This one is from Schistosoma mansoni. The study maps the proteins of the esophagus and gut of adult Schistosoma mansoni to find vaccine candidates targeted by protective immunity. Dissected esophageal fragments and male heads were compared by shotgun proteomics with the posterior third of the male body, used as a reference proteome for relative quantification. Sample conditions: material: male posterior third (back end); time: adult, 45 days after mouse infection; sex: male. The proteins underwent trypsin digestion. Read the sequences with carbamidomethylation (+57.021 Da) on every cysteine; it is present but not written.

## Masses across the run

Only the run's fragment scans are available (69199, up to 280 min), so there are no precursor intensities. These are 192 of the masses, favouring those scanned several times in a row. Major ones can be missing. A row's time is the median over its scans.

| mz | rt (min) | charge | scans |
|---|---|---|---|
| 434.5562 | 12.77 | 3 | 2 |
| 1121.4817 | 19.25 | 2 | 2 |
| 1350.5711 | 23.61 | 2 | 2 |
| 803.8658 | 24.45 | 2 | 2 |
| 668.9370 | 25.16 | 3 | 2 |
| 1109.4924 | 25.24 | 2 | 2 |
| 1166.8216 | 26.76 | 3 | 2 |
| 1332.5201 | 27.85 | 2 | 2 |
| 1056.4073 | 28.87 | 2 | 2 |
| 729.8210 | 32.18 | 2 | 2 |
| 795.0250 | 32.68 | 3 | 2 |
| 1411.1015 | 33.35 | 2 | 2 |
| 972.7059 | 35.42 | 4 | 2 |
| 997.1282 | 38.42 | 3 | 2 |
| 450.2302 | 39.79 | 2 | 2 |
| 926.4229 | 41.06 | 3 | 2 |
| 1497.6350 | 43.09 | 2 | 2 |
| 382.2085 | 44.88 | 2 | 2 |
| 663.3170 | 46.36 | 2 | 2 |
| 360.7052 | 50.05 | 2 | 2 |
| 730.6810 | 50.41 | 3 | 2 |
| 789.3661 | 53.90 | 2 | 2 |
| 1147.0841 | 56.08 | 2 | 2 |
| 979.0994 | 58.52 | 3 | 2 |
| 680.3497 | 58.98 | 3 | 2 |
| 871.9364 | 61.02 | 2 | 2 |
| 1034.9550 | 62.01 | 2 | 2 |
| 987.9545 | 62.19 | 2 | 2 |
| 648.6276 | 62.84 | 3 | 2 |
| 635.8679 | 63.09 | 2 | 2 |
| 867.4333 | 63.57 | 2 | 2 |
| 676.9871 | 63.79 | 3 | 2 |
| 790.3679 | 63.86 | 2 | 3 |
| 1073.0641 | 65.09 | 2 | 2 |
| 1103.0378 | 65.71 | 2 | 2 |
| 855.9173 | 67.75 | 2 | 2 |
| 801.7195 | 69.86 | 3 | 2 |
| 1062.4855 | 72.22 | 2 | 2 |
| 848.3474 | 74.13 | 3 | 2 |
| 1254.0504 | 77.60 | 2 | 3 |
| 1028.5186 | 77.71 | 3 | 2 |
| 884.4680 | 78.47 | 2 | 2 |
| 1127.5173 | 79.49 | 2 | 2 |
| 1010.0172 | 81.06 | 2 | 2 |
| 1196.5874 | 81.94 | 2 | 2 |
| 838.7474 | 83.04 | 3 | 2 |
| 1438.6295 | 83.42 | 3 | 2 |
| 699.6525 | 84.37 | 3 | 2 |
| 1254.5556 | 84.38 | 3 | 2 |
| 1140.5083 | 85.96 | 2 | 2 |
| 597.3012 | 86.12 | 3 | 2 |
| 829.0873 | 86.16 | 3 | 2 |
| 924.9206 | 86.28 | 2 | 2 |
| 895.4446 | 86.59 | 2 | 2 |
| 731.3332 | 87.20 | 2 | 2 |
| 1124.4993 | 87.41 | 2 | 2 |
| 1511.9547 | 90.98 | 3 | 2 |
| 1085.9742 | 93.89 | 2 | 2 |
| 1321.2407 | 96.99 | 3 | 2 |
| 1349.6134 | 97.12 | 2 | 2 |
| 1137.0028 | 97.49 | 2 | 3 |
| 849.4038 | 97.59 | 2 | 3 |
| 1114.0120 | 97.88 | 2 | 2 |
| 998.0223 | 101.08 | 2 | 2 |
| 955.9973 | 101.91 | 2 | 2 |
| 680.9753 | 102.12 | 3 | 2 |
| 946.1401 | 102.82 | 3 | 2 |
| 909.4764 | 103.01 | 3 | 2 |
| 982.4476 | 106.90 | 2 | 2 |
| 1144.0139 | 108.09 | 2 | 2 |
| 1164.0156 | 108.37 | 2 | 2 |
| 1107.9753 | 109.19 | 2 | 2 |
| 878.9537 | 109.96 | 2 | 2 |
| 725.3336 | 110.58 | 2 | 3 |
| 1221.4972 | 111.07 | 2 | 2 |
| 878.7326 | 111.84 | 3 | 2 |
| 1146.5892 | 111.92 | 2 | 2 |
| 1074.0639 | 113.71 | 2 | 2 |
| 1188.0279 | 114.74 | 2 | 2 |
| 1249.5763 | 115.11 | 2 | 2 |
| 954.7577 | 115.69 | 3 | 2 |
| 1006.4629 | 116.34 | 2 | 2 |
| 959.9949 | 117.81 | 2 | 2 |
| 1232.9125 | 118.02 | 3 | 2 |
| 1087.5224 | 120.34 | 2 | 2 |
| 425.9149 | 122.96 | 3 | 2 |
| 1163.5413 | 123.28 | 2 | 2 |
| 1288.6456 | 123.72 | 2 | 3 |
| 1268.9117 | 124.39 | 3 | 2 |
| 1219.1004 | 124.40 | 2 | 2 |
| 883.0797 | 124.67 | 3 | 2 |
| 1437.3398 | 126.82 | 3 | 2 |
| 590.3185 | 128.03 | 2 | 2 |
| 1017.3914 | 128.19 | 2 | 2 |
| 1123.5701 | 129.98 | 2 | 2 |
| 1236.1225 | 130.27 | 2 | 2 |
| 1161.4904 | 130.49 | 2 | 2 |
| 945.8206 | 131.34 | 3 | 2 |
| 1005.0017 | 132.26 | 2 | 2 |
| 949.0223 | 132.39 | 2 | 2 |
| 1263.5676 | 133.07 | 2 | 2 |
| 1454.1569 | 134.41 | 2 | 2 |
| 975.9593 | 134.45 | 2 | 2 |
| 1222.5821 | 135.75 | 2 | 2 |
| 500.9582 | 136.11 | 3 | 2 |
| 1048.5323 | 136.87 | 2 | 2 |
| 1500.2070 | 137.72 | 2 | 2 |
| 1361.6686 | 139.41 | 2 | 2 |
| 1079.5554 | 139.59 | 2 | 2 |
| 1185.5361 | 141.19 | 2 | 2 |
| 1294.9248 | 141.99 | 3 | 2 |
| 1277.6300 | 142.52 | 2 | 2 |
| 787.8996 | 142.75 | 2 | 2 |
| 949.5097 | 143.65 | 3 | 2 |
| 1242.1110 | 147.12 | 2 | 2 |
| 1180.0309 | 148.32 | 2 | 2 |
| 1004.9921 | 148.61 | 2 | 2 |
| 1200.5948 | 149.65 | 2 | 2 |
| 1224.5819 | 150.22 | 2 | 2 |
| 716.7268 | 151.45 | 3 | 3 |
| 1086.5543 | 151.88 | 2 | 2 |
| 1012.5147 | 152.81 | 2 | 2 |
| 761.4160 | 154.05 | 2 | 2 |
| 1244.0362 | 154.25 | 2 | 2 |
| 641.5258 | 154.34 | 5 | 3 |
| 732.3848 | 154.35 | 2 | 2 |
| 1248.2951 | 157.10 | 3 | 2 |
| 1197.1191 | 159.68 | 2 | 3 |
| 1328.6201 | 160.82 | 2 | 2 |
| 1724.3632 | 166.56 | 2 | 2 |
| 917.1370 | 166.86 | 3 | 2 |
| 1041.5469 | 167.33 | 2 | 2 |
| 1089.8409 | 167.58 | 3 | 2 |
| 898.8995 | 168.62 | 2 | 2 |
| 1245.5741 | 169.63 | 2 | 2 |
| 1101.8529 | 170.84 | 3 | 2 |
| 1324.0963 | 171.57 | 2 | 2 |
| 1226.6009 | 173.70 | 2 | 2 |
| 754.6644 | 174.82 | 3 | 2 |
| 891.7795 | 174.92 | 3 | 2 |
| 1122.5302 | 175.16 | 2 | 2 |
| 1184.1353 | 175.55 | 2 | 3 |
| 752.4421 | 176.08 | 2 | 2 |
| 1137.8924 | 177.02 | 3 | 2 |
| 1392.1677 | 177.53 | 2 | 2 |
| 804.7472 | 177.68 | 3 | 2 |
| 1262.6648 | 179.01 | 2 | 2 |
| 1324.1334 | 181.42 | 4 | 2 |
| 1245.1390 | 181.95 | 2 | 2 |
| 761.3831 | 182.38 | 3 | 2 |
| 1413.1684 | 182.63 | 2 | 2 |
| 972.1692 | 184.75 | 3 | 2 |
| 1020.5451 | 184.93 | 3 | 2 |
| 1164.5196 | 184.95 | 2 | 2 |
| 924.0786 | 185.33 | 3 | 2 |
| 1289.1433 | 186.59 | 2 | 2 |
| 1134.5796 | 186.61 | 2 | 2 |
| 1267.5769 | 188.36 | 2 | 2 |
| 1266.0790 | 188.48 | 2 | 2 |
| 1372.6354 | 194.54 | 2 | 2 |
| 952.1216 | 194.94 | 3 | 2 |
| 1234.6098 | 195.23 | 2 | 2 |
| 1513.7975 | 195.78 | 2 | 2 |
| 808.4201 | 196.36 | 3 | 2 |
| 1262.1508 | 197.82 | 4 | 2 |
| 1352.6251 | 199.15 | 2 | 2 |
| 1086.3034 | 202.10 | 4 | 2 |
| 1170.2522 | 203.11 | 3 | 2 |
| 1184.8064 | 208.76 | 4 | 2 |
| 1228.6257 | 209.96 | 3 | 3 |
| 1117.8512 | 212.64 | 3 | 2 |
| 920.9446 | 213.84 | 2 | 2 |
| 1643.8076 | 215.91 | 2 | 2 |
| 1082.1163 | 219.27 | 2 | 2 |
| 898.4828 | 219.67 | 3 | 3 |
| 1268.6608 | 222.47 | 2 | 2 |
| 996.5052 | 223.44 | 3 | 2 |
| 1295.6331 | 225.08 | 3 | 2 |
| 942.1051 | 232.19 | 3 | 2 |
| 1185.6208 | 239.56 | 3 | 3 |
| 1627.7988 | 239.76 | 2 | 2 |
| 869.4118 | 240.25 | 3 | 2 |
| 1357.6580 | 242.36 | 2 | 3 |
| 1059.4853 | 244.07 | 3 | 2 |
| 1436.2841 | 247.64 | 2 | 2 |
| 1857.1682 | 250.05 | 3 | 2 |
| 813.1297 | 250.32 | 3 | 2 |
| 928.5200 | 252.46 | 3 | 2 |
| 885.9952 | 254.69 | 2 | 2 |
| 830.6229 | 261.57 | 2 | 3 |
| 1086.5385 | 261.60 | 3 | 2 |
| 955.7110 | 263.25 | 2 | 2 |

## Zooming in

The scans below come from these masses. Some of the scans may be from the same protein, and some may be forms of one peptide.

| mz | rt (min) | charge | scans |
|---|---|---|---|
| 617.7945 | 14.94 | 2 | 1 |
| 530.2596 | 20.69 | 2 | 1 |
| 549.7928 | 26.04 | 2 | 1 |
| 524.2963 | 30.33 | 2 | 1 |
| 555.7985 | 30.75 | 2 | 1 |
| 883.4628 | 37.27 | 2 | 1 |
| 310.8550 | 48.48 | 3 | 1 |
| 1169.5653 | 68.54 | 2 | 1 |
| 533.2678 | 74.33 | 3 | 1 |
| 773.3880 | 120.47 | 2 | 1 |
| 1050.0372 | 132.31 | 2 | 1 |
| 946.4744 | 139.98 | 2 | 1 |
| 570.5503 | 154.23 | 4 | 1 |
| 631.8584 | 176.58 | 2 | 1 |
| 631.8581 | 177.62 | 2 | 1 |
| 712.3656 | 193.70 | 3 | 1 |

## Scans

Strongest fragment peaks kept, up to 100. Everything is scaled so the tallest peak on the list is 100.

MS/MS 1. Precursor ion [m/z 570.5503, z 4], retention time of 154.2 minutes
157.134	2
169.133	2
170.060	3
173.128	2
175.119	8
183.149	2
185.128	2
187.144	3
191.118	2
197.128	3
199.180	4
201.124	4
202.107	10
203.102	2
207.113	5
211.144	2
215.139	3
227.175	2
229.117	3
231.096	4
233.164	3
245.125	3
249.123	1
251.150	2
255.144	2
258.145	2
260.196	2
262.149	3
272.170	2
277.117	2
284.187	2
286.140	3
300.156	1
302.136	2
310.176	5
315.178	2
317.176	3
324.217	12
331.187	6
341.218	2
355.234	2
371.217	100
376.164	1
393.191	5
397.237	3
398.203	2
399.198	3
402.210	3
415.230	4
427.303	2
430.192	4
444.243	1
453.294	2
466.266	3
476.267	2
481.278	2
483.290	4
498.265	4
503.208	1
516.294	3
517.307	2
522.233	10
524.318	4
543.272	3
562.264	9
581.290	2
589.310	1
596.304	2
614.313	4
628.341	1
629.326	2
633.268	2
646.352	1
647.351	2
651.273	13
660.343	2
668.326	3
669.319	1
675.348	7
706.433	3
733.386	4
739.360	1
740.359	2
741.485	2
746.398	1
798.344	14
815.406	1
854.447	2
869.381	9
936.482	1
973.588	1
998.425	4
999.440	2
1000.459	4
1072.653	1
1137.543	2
Assigned peaks: 310.176 = y2 +YK, 466.266 = y4 +GV, 581.290 = y5 +N(deam), 668.326 = y6 +S, 815.406 = y7 +F, 1000.459 = y9 +NA, 1137.543 = y10 +H, 415.230 = b4, 562.264 = b5 +M(ox), 675.348 = b6 +L, 399.198 = y7-H2O(2+), 398.203 = b4-NH3, 498.265 = b5-CH4SO, 647.351 = a6
Likeliest peptide: KSAQM(ox)LLQLLHNAFSN(deam)GVYK
Confidence: 0.90

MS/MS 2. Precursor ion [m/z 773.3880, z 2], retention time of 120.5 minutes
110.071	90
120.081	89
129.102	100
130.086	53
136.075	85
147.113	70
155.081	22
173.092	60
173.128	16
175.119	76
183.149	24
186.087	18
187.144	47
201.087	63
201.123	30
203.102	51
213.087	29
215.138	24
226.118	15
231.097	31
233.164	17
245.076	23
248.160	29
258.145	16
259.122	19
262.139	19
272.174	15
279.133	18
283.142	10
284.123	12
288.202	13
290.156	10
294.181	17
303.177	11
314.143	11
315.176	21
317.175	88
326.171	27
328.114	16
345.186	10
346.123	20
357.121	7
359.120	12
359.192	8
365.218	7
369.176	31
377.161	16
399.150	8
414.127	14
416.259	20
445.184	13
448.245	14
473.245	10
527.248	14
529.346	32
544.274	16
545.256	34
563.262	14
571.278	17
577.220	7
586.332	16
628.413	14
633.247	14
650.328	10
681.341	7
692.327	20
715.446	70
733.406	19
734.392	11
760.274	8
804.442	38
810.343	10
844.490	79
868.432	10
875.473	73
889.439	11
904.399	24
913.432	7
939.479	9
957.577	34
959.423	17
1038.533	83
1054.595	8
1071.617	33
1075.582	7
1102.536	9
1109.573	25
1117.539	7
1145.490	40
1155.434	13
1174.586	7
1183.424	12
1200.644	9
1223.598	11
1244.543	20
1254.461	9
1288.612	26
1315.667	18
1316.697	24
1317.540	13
Assigned peaks: 175.119 = y1 +R, 303.177 = y2 +Q, 416.259 = y3 +L, 529.346 = y4 +L, 628.413 = y5 +V, 715.446 = y6 +S, 844.490 = y7 +E, 957.577 = y8 +L, 1071.617 = y9 +N, 1200.644 = y10 +E, 1315.667 = y11 +D, 231.097 = b2 +TE, 346.123 = b3 +D, 1054.595 = y9-NH3, 213.087 = b2-H2O, 328.114 = b3-H2O, 203.102 = a2, 359.120 = int(DEN)
Likeliest peptide: TEDENLESVLLQR
Confidence: 0.99

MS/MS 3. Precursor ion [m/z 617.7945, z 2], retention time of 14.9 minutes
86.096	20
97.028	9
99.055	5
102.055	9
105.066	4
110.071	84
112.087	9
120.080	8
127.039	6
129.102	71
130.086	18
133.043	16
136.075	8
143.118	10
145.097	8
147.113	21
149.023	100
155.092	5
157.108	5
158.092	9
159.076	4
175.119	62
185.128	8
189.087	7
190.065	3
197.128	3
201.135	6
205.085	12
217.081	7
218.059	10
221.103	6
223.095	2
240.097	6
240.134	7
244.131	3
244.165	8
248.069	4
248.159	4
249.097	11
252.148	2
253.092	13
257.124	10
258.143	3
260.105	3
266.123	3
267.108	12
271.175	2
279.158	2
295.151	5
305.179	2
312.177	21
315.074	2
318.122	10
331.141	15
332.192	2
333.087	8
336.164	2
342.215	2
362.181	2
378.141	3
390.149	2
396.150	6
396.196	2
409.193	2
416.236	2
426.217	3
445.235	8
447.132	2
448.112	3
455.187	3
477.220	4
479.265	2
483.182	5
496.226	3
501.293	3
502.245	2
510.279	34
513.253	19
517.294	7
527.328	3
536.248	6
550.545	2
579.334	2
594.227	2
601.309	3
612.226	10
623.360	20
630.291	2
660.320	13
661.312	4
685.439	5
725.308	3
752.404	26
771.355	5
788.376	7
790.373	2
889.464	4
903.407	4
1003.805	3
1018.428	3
Assigned peaks: 175.119 = y1 +R, 312.177 = y2 +H, 510.279 = y4 +PT, 623.360 = y5 +L, 752.404 = y6 +E, 889.464 = y7 +H, 445.235 = y7(2+), 217.081 = b2 +SE, 483.182 = b4 +EH, 612.226 = b5 +E, 725.308 = b6 +L, 157.108 = y1-H2O, 158.092 = y1-NH3, 295.151 = y2-NH3, 396.196 = y3-NH3, 189.087 = a2, 455.187 = a4, 336.164 = int(PTH), 378.141 = int(EEH-H2O), 396.150 = int(EEH), 86.096 = imm L/I, 102.055 = imm E, 110.071 = imm H, 112.087 = imm R-NH3
Likeliest peptide: SEEHELPTHR
Confidence: 0.99

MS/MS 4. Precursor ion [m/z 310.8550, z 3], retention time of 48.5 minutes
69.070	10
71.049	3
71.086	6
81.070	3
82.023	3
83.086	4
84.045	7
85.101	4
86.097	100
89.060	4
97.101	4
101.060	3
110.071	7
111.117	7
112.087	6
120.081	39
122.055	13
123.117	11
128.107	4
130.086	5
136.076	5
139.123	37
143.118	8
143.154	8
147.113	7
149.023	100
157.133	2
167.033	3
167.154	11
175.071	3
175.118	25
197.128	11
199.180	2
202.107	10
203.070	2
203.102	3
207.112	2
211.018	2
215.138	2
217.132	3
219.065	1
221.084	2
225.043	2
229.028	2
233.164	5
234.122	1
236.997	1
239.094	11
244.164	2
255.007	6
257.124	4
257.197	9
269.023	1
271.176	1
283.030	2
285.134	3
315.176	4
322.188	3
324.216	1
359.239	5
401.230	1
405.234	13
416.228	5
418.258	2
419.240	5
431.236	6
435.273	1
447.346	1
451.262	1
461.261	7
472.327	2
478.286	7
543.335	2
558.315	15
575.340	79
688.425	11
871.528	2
Assigned peaks: 175.118 = y1 +R, 478.286 = y3 +FR, 575.340 = y4 +P, 688.425 = y5 +I, 461.261 = y3-NH3, 558.315 = y4-NH3, 215.138 = a2, 401.230 = int(PFR), 84.045 = imm E-H2O, 86.097 = imm L/I, 112.087 = imm R-NH3, 120.081 = imm F
Likeliest peptide: EIIPFRR
Confidence: 0.95

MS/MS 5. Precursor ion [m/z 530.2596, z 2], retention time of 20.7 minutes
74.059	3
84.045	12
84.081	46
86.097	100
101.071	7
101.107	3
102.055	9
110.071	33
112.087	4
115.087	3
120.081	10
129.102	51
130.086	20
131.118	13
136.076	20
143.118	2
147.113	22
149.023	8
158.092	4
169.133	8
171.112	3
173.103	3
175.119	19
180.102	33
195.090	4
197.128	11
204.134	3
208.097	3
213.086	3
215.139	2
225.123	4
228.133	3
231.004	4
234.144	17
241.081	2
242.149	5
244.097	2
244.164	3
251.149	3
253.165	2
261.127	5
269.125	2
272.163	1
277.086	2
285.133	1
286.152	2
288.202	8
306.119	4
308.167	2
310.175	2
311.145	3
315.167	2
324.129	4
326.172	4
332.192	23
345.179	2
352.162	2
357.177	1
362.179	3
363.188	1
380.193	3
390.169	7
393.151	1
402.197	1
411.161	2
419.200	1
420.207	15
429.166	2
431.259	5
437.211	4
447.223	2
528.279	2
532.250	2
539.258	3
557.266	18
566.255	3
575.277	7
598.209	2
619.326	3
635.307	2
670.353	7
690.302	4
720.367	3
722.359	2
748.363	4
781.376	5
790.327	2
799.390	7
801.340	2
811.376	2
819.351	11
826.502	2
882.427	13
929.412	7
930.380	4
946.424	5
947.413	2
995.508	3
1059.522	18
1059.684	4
Assigned peaks: 147.113 = y1 +K, 234.144 = y2 +S, 363.188 = y3 +E, 420.207 = y4 +G, 557.266 = y5 +H, 670.353 = y6 +L, 799.390 = y7 +E, 946.424 = y8 +M(ox), 261.127 = b2 +LM(ox), 390.169 = b3 +E, 129.102 = y1-H2O, 130.086 = y1-NH3, 345.179 = y3-H2O, 402.197 = y4-H2O, 539.258 = y5-H2O, 781.376 = y7-H2O, 882.427 = y8-CH4SO, 929.412 = y8-NH3, 197.128 = b2-CH4SO, 326.172 = b3-CH4SO, 362.179 = a3, 306.119 = int(HGE-H2O), 324.129 = int(HGE), 380.193 = int(ELH), 411.161 = int(HGES), 437.211 = int(ELHG), 84.045 = imm E-H2O, 84.081 = imm K-NH3, 86.097 = imm L/I, 101.107 = imm K, 102.055 = imm E, 110.071 = imm H
Likeliest peptide: LM(ox)ELHGESK
Confidence: 0.99

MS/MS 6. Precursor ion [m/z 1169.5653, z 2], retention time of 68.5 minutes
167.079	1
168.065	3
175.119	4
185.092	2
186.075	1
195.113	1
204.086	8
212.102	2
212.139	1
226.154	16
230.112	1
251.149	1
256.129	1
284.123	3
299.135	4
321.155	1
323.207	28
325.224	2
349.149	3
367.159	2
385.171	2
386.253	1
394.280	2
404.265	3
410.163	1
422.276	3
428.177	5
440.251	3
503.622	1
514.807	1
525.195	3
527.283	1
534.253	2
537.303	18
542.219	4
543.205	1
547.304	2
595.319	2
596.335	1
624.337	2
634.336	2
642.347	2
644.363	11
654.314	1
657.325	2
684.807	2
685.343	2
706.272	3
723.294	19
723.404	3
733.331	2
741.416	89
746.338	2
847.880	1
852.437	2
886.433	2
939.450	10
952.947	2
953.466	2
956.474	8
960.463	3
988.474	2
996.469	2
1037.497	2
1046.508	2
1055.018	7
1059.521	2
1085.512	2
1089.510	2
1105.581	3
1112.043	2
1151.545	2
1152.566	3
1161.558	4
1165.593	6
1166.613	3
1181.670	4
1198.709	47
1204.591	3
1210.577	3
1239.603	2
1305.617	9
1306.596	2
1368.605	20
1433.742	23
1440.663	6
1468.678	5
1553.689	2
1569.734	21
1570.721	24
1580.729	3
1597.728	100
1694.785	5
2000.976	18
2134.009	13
Assigned peaks: 547.304 = y5, 644.363 = y6 +P, 741.416 = y7 +P, 1055.018 = y19(2+), 230.112 = b3 +SAA, 956.474 = b10, 1305.617 = b13 +PDH, 1468.678 = b14 +Y, 1597.728 = b15 +E, 1694.785 = b16 +P, 847.880 = b16(2+), 960.463 = b18(2+) +PK, 2134.009 = b20 +VD, 723.404 = y7-H2O, 852.437 = y8-H2O, 1152.566 = y10-H2O, 1046.508 = y19-NH3(2+), 212.102 = b3-H2O, 939.450 = b10-NH3, 1151.545 = b12-NH3, 2000.976 = b19-H2O, 1569.734 = a15, 195.113 = int(PP), 226.154 = int(PK), 284.123 = int(PGE), 323.207 = int(PPK), 325.224 = int(PKV), 385.171 = int(PGET), 422.276 = int(PPKV), 440.251 = int(PKVD), 527.283 = int(PKVDS), 537.303 = int(PPKVD), 624.337 = int(PPKVDS)
Likeliest peptide: SAAPGETVSRPDHYEPPKVDSV
Confidence: 0.90

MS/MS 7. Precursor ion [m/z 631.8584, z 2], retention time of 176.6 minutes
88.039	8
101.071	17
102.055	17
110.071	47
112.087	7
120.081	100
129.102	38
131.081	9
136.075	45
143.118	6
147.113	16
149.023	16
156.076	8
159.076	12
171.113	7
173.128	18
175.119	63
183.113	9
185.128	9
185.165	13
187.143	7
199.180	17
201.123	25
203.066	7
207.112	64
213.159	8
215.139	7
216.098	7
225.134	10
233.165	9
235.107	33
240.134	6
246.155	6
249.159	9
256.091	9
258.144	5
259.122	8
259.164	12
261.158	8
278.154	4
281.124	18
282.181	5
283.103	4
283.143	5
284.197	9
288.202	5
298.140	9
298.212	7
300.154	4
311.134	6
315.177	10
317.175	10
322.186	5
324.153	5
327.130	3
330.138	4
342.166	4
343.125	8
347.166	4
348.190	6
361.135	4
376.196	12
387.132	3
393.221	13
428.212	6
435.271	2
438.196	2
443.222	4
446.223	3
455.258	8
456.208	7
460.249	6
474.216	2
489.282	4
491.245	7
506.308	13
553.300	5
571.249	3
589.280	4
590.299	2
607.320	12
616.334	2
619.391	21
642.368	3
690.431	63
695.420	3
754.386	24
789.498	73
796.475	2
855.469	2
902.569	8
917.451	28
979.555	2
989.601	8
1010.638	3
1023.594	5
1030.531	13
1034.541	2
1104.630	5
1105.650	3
Assigned peaks: 175.119 = y1 +R, 246.155 = y2 +A, 393.221 = y3 +F, 506.308 = y4 +L, 619.391 = y5 +L, 690.431 = y6 +A, 789.498 = y7 +V, 902.569 = y8 +L, 989.601 = y9 +S, 1104.630 = y10 +D, 159.076 = b2 +GT, 361.135 = b4 +DS, 474.216 = b5 +L, 376.196 = y3-NH3, 489.282 = y4-NH3, 256.091 = b3-H2O, 343.125 = b4-H2O, 456.208 = b5-H2O, 131.081 = a2, 446.223 = a5, 284.197 = int(LVA), 298.212 = int(ALL), 88.039 = imm D, 112.087 = imm R-NH3, 120.081 = imm F
Likeliest peptide: GTDSLVALLFAR
Confidence: 0.99

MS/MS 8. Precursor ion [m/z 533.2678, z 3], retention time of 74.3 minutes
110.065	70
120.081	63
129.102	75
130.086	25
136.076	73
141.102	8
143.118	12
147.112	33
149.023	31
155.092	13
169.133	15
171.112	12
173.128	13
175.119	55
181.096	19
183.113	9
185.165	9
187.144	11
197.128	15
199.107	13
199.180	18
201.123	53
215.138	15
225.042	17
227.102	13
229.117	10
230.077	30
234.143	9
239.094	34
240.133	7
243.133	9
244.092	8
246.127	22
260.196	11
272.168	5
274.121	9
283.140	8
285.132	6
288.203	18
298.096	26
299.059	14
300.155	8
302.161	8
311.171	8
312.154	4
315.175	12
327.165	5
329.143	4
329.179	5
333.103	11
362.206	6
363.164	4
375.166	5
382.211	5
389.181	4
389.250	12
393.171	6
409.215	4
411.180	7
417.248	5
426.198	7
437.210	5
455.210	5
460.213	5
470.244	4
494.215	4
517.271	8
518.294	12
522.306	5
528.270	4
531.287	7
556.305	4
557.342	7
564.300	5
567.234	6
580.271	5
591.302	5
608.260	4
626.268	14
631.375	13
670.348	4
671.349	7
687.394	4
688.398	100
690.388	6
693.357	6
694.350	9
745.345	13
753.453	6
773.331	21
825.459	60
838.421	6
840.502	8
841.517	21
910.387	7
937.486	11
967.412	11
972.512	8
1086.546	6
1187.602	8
Assigned peaks: 175.119 = y1 +R, 389.250 = y3 +LT, 518.294 = y4 +E, 631.375 = y5 +L, 688.398 = y6 +G, 825.459 = y7 +H, 972.512 = y8 +F, 1187.602 = y10 +TN, 298.096 = b2 +HC, 411.180 = b3 +L, 626.268 = b5 +TN, 773.331 = b6 +F, 910.387 = b7 +H, 967.412 = b8 +G, 393.171 = b3-H2O, 494.215 = b4-H2O, 608.260 = b5-H2O, 745.345 = a6, 300.155 = int(GLE), 311.171 = int(LTN-H2O), 329.179 = int(LTN), 363.164 = int(TNF), 375.166 = int(CLT), 437.210 = int(HGLE), 120.081 = imm F
Likeliest peptide: HCLTNFHGLELTR
Confidence: 0.99

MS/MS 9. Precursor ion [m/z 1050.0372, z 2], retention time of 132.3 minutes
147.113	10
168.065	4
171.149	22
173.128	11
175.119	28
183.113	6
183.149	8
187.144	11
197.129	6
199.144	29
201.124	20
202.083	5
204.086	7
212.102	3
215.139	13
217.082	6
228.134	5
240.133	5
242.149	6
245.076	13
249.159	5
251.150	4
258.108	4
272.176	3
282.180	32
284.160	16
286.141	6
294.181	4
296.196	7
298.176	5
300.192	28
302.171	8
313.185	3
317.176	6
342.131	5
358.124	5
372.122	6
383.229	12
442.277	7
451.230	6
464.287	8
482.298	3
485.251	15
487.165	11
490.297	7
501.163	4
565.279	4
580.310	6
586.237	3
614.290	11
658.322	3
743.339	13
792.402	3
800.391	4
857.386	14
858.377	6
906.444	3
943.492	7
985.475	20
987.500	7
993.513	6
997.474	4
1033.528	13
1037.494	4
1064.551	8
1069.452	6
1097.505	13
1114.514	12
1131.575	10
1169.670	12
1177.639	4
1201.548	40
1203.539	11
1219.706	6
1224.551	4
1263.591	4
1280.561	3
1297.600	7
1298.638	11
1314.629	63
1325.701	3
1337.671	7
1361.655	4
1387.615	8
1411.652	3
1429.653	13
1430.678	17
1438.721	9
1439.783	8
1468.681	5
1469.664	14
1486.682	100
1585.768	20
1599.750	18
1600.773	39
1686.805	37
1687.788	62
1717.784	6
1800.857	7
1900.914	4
Assigned peaks: 175.119 = y1 +R, 485.251 = y3 +YF, 614.290 = y4 +E, 743.339 = y5 +E, 857.386 = y6 +N, 985.475 = y7 +K, 1114.514 = y8 +E, 1201.548 = y9 +S, 1314.629 = y10 +L, 1429.653 = y11 +D, 1486.682 = y12 +G, 1599.750 = y13 +L, 800.391 = y13(2+), 1686.805 = y14 +S, 1900.914 = y16 +TL, 199.144 = b2 +VV, 300.192 = b3 +T, 1097.505 = y8-NH3, 1297.600 = y10-NH3, 1411.652 = y11-H2O, 1468.681 = y12-H2O, 1469.664 = y12-NH3, 282.180 = b3-H2O, 482.298 = b5-H2O, 171.149 = a2, 173.128 = int(VT-CO), 183.113 = int(VT-H2O), 187.144 = int(TL-CO), 197.129 = int(TL-H2O), 201.124 = int(VT), 215.139 = int(TL), 217.082 = int(SE), 284.160 = int(TLS-H2O), 286.141 = int(LGD), 302.171 = int(TLS)
Likeliest peptide: VVTLSLGDLSEKNEEYFR
Confidence: 0.99

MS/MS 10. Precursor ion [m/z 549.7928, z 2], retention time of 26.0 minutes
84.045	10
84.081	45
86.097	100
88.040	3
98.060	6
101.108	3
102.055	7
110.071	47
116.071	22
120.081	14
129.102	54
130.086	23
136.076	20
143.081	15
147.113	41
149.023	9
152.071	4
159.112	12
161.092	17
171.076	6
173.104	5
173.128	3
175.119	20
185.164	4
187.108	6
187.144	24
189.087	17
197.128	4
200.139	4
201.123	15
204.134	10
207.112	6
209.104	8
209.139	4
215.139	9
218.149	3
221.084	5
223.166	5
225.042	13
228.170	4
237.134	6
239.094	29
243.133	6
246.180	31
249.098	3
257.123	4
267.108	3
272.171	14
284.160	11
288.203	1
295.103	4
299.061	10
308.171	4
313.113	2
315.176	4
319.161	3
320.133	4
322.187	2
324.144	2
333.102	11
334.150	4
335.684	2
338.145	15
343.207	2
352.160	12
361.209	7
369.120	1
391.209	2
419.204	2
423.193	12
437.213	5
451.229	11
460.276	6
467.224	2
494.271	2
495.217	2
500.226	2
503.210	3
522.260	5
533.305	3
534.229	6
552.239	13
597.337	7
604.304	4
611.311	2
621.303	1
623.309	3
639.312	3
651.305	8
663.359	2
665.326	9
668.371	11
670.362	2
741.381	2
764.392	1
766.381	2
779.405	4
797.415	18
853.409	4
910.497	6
Assigned peaks: 147.113 = y1 +K, 246.180 = y2 +V, 361.209 = y3 +D, 460.276 = y4 +V, 597.337 = y5 +H, 668.371 = y6 +A, 797.415 = y7 +E, 910.497 = y8 +I, 189.087 = b2 +ST, 639.312 = b6, 853.409 = b8 +VD, 129.102 = y1-H2O, 130.086 = y1-NH3, 228.170 = y2-H2O, 779.405 = y7-H2O, 171.076 = b2-H2O, 284.160 = b3-H2O, 621.303 = b6-H2O, 161.092 = a2, 611.311 = a6, 308.171 = int(AHV), 320.133 = int(EAH-H2O), 338.145 = int(EAH), 352.160 = int(HVD), 437.213 = int(EAHV), 451.229 = int(IEAH), 84.045 = imm E-H2O, 84.081 = imm K-NH3, 86.097 = imm L/I, 88.040 = imm D, 101.108 = imm K, 102.055 = imm E, 110.071 = imm H
Likeliest peptide: STIEAHVDVK
Confidence: 0.99

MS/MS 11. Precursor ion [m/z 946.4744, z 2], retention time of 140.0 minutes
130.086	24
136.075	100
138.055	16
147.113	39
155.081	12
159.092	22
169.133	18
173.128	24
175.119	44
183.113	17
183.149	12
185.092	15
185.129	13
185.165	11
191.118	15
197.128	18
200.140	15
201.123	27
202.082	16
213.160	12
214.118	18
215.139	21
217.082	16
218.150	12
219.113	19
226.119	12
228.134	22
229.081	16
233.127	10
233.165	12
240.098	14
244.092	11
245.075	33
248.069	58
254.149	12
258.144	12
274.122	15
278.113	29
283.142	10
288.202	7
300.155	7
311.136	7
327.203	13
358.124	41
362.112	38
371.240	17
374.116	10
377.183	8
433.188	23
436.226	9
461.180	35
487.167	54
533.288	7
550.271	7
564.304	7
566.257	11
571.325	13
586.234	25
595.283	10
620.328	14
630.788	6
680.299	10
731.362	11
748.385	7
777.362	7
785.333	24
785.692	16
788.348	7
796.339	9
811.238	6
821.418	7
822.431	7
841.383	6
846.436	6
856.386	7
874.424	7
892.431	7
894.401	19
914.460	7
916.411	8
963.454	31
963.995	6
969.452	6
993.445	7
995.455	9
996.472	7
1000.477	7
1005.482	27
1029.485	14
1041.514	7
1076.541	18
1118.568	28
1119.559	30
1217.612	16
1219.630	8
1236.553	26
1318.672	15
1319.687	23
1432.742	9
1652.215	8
Assigned peaks: 147.113 = y1 +K, 218.150 = y2 +A, 533.288 = y5 +SDI, 620.328 = y6 +S, 748.385 = y7 +Q, 1005.482 = y9 +EQ, 1118.568 = y10 +I, 1318.672 = y12 +TV, 248.069 = b2 +SC, 362.112 = b3 +N, 461.180 = b4 +V, 130.086 = y1-NH3, 200.140 = y2-H2O, 201.123 = y2-NH3, 731.362 = y7-NH3, 433.188 = a4, 300.155 = int(DIA), 327.203 = int(NVL), 1319.687 = y12 13C
Likeliest peptide: SCNVLTVIEQQSSDIAK
Confidence: 0.99

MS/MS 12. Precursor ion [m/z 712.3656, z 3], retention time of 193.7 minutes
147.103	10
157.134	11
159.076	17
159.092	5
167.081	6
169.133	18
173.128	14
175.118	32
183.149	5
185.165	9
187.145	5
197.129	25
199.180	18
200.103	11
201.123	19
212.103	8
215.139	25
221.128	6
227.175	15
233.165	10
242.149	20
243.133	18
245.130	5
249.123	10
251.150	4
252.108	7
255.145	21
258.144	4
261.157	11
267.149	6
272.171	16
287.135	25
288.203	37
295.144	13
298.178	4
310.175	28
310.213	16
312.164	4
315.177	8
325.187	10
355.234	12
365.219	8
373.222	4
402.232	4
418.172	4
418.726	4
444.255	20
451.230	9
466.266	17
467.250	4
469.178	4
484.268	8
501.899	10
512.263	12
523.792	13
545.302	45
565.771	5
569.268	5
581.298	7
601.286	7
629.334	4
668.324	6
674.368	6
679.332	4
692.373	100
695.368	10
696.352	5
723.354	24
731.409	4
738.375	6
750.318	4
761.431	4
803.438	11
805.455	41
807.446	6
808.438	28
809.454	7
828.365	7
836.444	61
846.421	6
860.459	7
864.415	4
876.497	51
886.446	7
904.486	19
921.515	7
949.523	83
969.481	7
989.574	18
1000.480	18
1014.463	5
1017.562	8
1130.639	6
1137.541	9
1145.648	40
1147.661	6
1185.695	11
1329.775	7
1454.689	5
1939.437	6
Relative to scan 1, the neutral mass is about 144.10 Da lighter. Recurring here: scan 1's y2, y4, y5, y6, y9 and y10. Shifted by that mass: scan 1's b5 to 418.172 (b4 here).
Assigned peaks: 310.175 = y2 +YK, 466.266 = y4 +GV, 581.298 = y5 +N(deam), 668.324 = y6 +S, 886.446 = y8 +AF, 1000.480 = y9 +N, 1137.541 = y10 +H, 569.268 = y10(2+), 159.076 = b2 +SA, 287.135 = b3 +Q, 418.172 = b4 +M
Likeliest peptide: SAQMLLQLLHNAFSN(deam)GVYK
Confidence: 0.85

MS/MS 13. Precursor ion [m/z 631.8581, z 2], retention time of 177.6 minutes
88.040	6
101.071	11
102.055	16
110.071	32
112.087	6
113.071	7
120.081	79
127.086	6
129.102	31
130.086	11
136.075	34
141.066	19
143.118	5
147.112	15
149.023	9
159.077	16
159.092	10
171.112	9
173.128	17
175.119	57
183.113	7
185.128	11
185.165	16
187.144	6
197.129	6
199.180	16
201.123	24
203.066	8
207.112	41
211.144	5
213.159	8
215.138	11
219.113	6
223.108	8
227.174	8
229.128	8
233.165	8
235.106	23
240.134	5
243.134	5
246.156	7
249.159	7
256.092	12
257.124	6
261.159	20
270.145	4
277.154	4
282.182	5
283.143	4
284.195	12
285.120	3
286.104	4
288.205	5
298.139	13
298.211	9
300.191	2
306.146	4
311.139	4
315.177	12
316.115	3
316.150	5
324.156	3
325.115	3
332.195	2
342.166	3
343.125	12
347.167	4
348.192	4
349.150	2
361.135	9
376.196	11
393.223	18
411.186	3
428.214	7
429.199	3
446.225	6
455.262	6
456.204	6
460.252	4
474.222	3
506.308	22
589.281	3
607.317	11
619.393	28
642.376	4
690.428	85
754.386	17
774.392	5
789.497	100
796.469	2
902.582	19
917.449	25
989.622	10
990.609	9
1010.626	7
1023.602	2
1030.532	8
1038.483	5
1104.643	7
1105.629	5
The same precursor as scan 7. Recurring here: scan 7's y3, y4, y5, y6, y7, y8, y9 and y10.
Assigned peaks: 175.119 = y1 +R, 246.156 = y2 +A, 393.223 = y3 +F, 506.308 = y4 +L, 619.393 = y5 +L, 690.428 = y6 +A, 789.497 = y7 +V, 902.582 = y8 +L, 989.622 = y9 +S, 1104.643 = y10 +D, 159.077 = b2 +GT, 361.135 = b4 +DS, 474.222 = b5 +L, 229.128 = y2-NH3, 376.196 = y3-NH3, 141.066 = b2-H2O, 256.092 = b3-H2O, 343.125 = b4-H2O, 456.204 = b5-H2O, 446.225 = a5, 143.118 = int(VA-CO), 171.112 = int(VA), 173.128 = int(SL-CO), 183.113 = int(SL-H2O), 185.128 = int(AL), 185.165 = int(LV-CO), 199.180 = int(LL-CO), 201.123 = int(SL), 203.066 = int(DS), 213.159 = int(LV), 219.113 = int(FA), 227.174 = int(LL), 233.165 = int(LF-CO), 261.159 = int(LF), 282.182 = int(SLV-H2O), 284.195 = int(LVA), 298.139 = int(DSL-H2O), 298.211 = int(ALL), 300.191 = int(SLV), 316.150 = int(DSL), 332.195 = int(LFA), 88.040 = imm D, 112.087 = imm R-NH3, 120.081 = imm F
Likeliest peptide: GTDSLVALLFAR
Confidence: 0.99

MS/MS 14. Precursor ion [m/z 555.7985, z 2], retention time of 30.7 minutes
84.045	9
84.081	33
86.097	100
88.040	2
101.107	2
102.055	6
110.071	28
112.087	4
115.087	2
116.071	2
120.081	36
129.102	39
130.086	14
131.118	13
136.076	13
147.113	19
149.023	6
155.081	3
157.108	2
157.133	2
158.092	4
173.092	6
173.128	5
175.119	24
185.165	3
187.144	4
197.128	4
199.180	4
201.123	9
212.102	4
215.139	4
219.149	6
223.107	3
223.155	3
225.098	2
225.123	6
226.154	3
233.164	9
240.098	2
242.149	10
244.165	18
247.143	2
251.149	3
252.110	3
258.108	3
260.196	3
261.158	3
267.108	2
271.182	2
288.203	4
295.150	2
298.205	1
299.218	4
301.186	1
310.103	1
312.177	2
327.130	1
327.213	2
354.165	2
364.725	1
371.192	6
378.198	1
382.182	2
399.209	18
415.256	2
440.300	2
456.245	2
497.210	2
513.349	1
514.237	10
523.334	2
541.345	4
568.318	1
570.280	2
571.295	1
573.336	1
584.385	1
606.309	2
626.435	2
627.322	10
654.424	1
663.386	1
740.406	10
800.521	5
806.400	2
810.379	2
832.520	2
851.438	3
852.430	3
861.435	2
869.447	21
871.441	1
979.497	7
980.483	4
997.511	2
Assigned peaks: 175.119 = y1 +R, 312.177 = y2 +H, 399.209 = y3 +S, 514.237 = y4 +D, 627.322 = y5 +I, 740.406 = y6 +L, 869.447 = y7 +E, 997.511 = y8 +Q, 242.149 = b2 +IQ, 371.192 = b3 +E, 157.108 = y1-H2O, 158.092 = y1-NH3, 295.150 = y2-NH3, 382.182 = y3-NH3, 497.210 = y4-NH3, 851.438 = y7-H2O, 852.430 = y7-NH3, 979.497 = y8-H2O, 980.483 = y8-NH3, 225.123 = b2-NH3, 354.165 = b3-NH3, 225.098 = int(SH), 240.098 = int(QE-H2O), 258.108 = int(QE), 84.045 = imm E-H2O, 86.097 = imm L/I, 88.040 = imm D, 102.055 = imm E, 110.071 = imm H, 112.087 = imm R-NH3
Likeliest peptide: IQELIDSHR
Confidence: 0.99

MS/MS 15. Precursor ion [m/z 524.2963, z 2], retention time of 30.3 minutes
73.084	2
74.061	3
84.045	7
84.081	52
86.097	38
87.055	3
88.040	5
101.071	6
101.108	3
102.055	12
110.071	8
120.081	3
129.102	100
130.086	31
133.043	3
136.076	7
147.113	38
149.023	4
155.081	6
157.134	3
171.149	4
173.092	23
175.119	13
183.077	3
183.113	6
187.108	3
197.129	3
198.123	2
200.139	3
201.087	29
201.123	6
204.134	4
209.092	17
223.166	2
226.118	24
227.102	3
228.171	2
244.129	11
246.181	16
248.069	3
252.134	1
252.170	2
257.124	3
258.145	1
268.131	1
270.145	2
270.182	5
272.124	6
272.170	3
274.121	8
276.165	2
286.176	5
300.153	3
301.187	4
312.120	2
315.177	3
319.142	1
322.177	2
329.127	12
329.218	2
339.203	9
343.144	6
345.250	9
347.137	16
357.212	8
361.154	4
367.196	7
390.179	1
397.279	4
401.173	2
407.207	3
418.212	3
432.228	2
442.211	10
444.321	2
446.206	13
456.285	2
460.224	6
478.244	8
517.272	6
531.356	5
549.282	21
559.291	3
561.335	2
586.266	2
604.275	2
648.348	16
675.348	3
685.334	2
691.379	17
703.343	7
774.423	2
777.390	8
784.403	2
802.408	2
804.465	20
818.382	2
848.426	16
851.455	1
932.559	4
Assigned peaks: 147.113 = y1 +K, 246.181 = y2 +V, 345.250 = y3 +V, 444.321 = y4 +V, 691.379 = y6 +CS, 804.465 = y7 +L, 932.559 = y8 +K, 244.129 = b2 +DK, 357.212 = b3 +L, 604.275 = b5 +CS, 703.343 = b6 +V, 802.408 = b7 +V, 129.102 = y1-H2O, 130.086 = y1-NH3, 228.171 = y2-H2O, 226.118 = b2-H2O, 227.102 = b2-NH3, 339.203 = b3-H2O, 586.266 = b5-H2O, 685.334 = b6-H2O, 784.403 = b7-H2O, 88.040 = a1, 329.218 = a3, 675.348 = a6, 286.176 = int(SVV), 329.127 = int(CSV-H2O), 343.144 = int(LCS-H2O), 347.137 = int(CSV), 361.154 = int(LCS), 446.206 = int(CSVV), 460.224 = int(LCSV), 84.081 = imm K-NH3, 86.097 = imm L/I, 101.108 = imm K, 133.043 = imm C(cam)
Likeliest peptide: DKLCSVVVK
Confidence: 0.99
Probable co-eluting peptide: AEAEVAAMTR, 2+, precursor 524.76. Ions: 175.119 = y1, 201.087 = b2, 272.124 = b3, 276.165 = y2, 407.207 = y3, 478.244 = y4, 549.282 = y5, 648.348 = y6, 777.390 = y7, 848.426 = y8

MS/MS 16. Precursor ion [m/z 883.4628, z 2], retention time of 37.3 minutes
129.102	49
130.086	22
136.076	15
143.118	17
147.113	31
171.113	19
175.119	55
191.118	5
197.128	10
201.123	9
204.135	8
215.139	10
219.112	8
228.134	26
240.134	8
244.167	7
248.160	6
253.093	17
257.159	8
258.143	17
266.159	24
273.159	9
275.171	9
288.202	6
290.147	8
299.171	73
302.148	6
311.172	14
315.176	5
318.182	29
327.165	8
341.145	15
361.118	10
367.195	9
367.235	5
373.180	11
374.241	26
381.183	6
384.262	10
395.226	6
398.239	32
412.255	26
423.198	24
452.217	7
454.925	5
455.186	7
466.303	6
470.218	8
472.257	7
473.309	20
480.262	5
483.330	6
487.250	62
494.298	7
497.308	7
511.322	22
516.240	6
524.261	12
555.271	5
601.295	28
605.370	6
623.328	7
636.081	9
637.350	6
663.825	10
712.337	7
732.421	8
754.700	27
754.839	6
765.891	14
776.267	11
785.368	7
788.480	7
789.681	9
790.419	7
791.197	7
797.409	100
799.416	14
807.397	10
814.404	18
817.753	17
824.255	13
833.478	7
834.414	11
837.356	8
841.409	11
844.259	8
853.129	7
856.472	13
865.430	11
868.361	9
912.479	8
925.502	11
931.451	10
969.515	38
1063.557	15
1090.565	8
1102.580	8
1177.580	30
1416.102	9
Assigned peaks: 147.113 = y1 +K, 487.250 = y4 +PNE, 601.295 = y5 +N, 797.409 = y7 +PV, 925.502 = y8 +K, 1177.580 = y10 +DH, 171.113 = b2 +VA, 318.182 = b3 +F, 841.409 = b8, 969.515 = b9 +K, 129.102 = y1-H2O, 130.086 = y1-NH3, 258.143 = y2-H2O, 470.218 = y4-NH3, 472.257 = b5-H2O, 143.118 = a2, 290.147 = int(AFA), 311.172 = int(PVN), 341.145 = int(PNE), 455.186 = int(NPNE)
Likeliest peptide: VAFATVDHKPVNPNEK
Confidence: 0.99

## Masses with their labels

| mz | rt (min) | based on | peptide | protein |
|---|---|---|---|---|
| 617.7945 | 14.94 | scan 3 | SEEHELPTHR | Inositol-1(or 4)-monophosphatase 3 (A0A3Q0KT85) |
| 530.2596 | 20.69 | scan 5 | LM(ox)ELHGESK | Small ribosomal subunit protein eS1 (G4M051) |
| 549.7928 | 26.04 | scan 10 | STIEAHVDVK | Small ribosomal subunit protein eS1 (G4M051) |
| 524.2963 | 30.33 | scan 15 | DKLCSVVVK | Small ribosomal subunit protein eS1 (G4M051) |
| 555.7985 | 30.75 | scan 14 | IQELIDSHR | PPM-type phosphatase domain-containing protein (G4VC21) |
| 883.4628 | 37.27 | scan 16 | VAFATVDHKPVNPNEK | PPM-type phosphatase domain-containing protein (G4VC21) |
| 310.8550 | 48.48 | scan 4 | EIIPFRR | Large ribosomal subunit protein uL22 (G4VMA5) |
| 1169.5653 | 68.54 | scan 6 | SAAPGETVSRPDHYEPPKVDSV | Small ribosomal subunit protein eS1 (G4M051) |
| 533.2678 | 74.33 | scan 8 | HCLTNFHGLELTR | Small ribosomal subunit protein eS1 (G4M051) |
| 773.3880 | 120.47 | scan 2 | TEDENLESVLLQR | PPM-type phosphatase domain-containing protein (G4VC21) |
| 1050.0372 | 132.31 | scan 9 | VVTLSLGDLSEKNEEYFR | Small ribosomal subunit protein eS1 (G4M051) |
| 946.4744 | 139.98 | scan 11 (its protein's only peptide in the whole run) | SCNVLTVIEQQSSDIAK | S-adenosylmethionine synthase (A0A3Q0KBJ2) (rests on one peptide) |
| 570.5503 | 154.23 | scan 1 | KSAQM(ox)LLQLLHNAFSN(deam)GVYK | Large ribosomal subunit protein uL22 (G4VMA5) |
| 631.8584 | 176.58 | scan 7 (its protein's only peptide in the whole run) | GTDSLVALLFAR | Nicotinamide phosphoribosyltransferase (G4VE80) (rests on one peptide) |
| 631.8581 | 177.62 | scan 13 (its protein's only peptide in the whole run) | GTDSLVALLFAR | Nicotinamide phosphoribosyltransferase (G4VE80) (rests on one peptide) |
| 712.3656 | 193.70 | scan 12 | SAQMLLQLLHNAFSN(deam)GVYK | Large ribosomal subunit protein uL22 (G4VMA5) |

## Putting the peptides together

- Scans 1, 4 and 12: 3 peptides of Large ribosomal subunit protein uL22 (G4VMA5). These scans cover residues 58-64 and 88-107 of its 193 residues.
- Scans 2, 14 and 16: 3 peptides of PPM-type phosphatase domain-containing protein (G4VC21). These scans cover residues 159-174, 305-317 and 359-367 of its 378 residues.
- Scans 5, 6, 8, 9, 10 and 15: 6 peptides of Small ribosomal subunit protein eS1 (G4M051). These scans cover residues 66-83, 96-117, 120-129 and 229-259 of its 259 residues.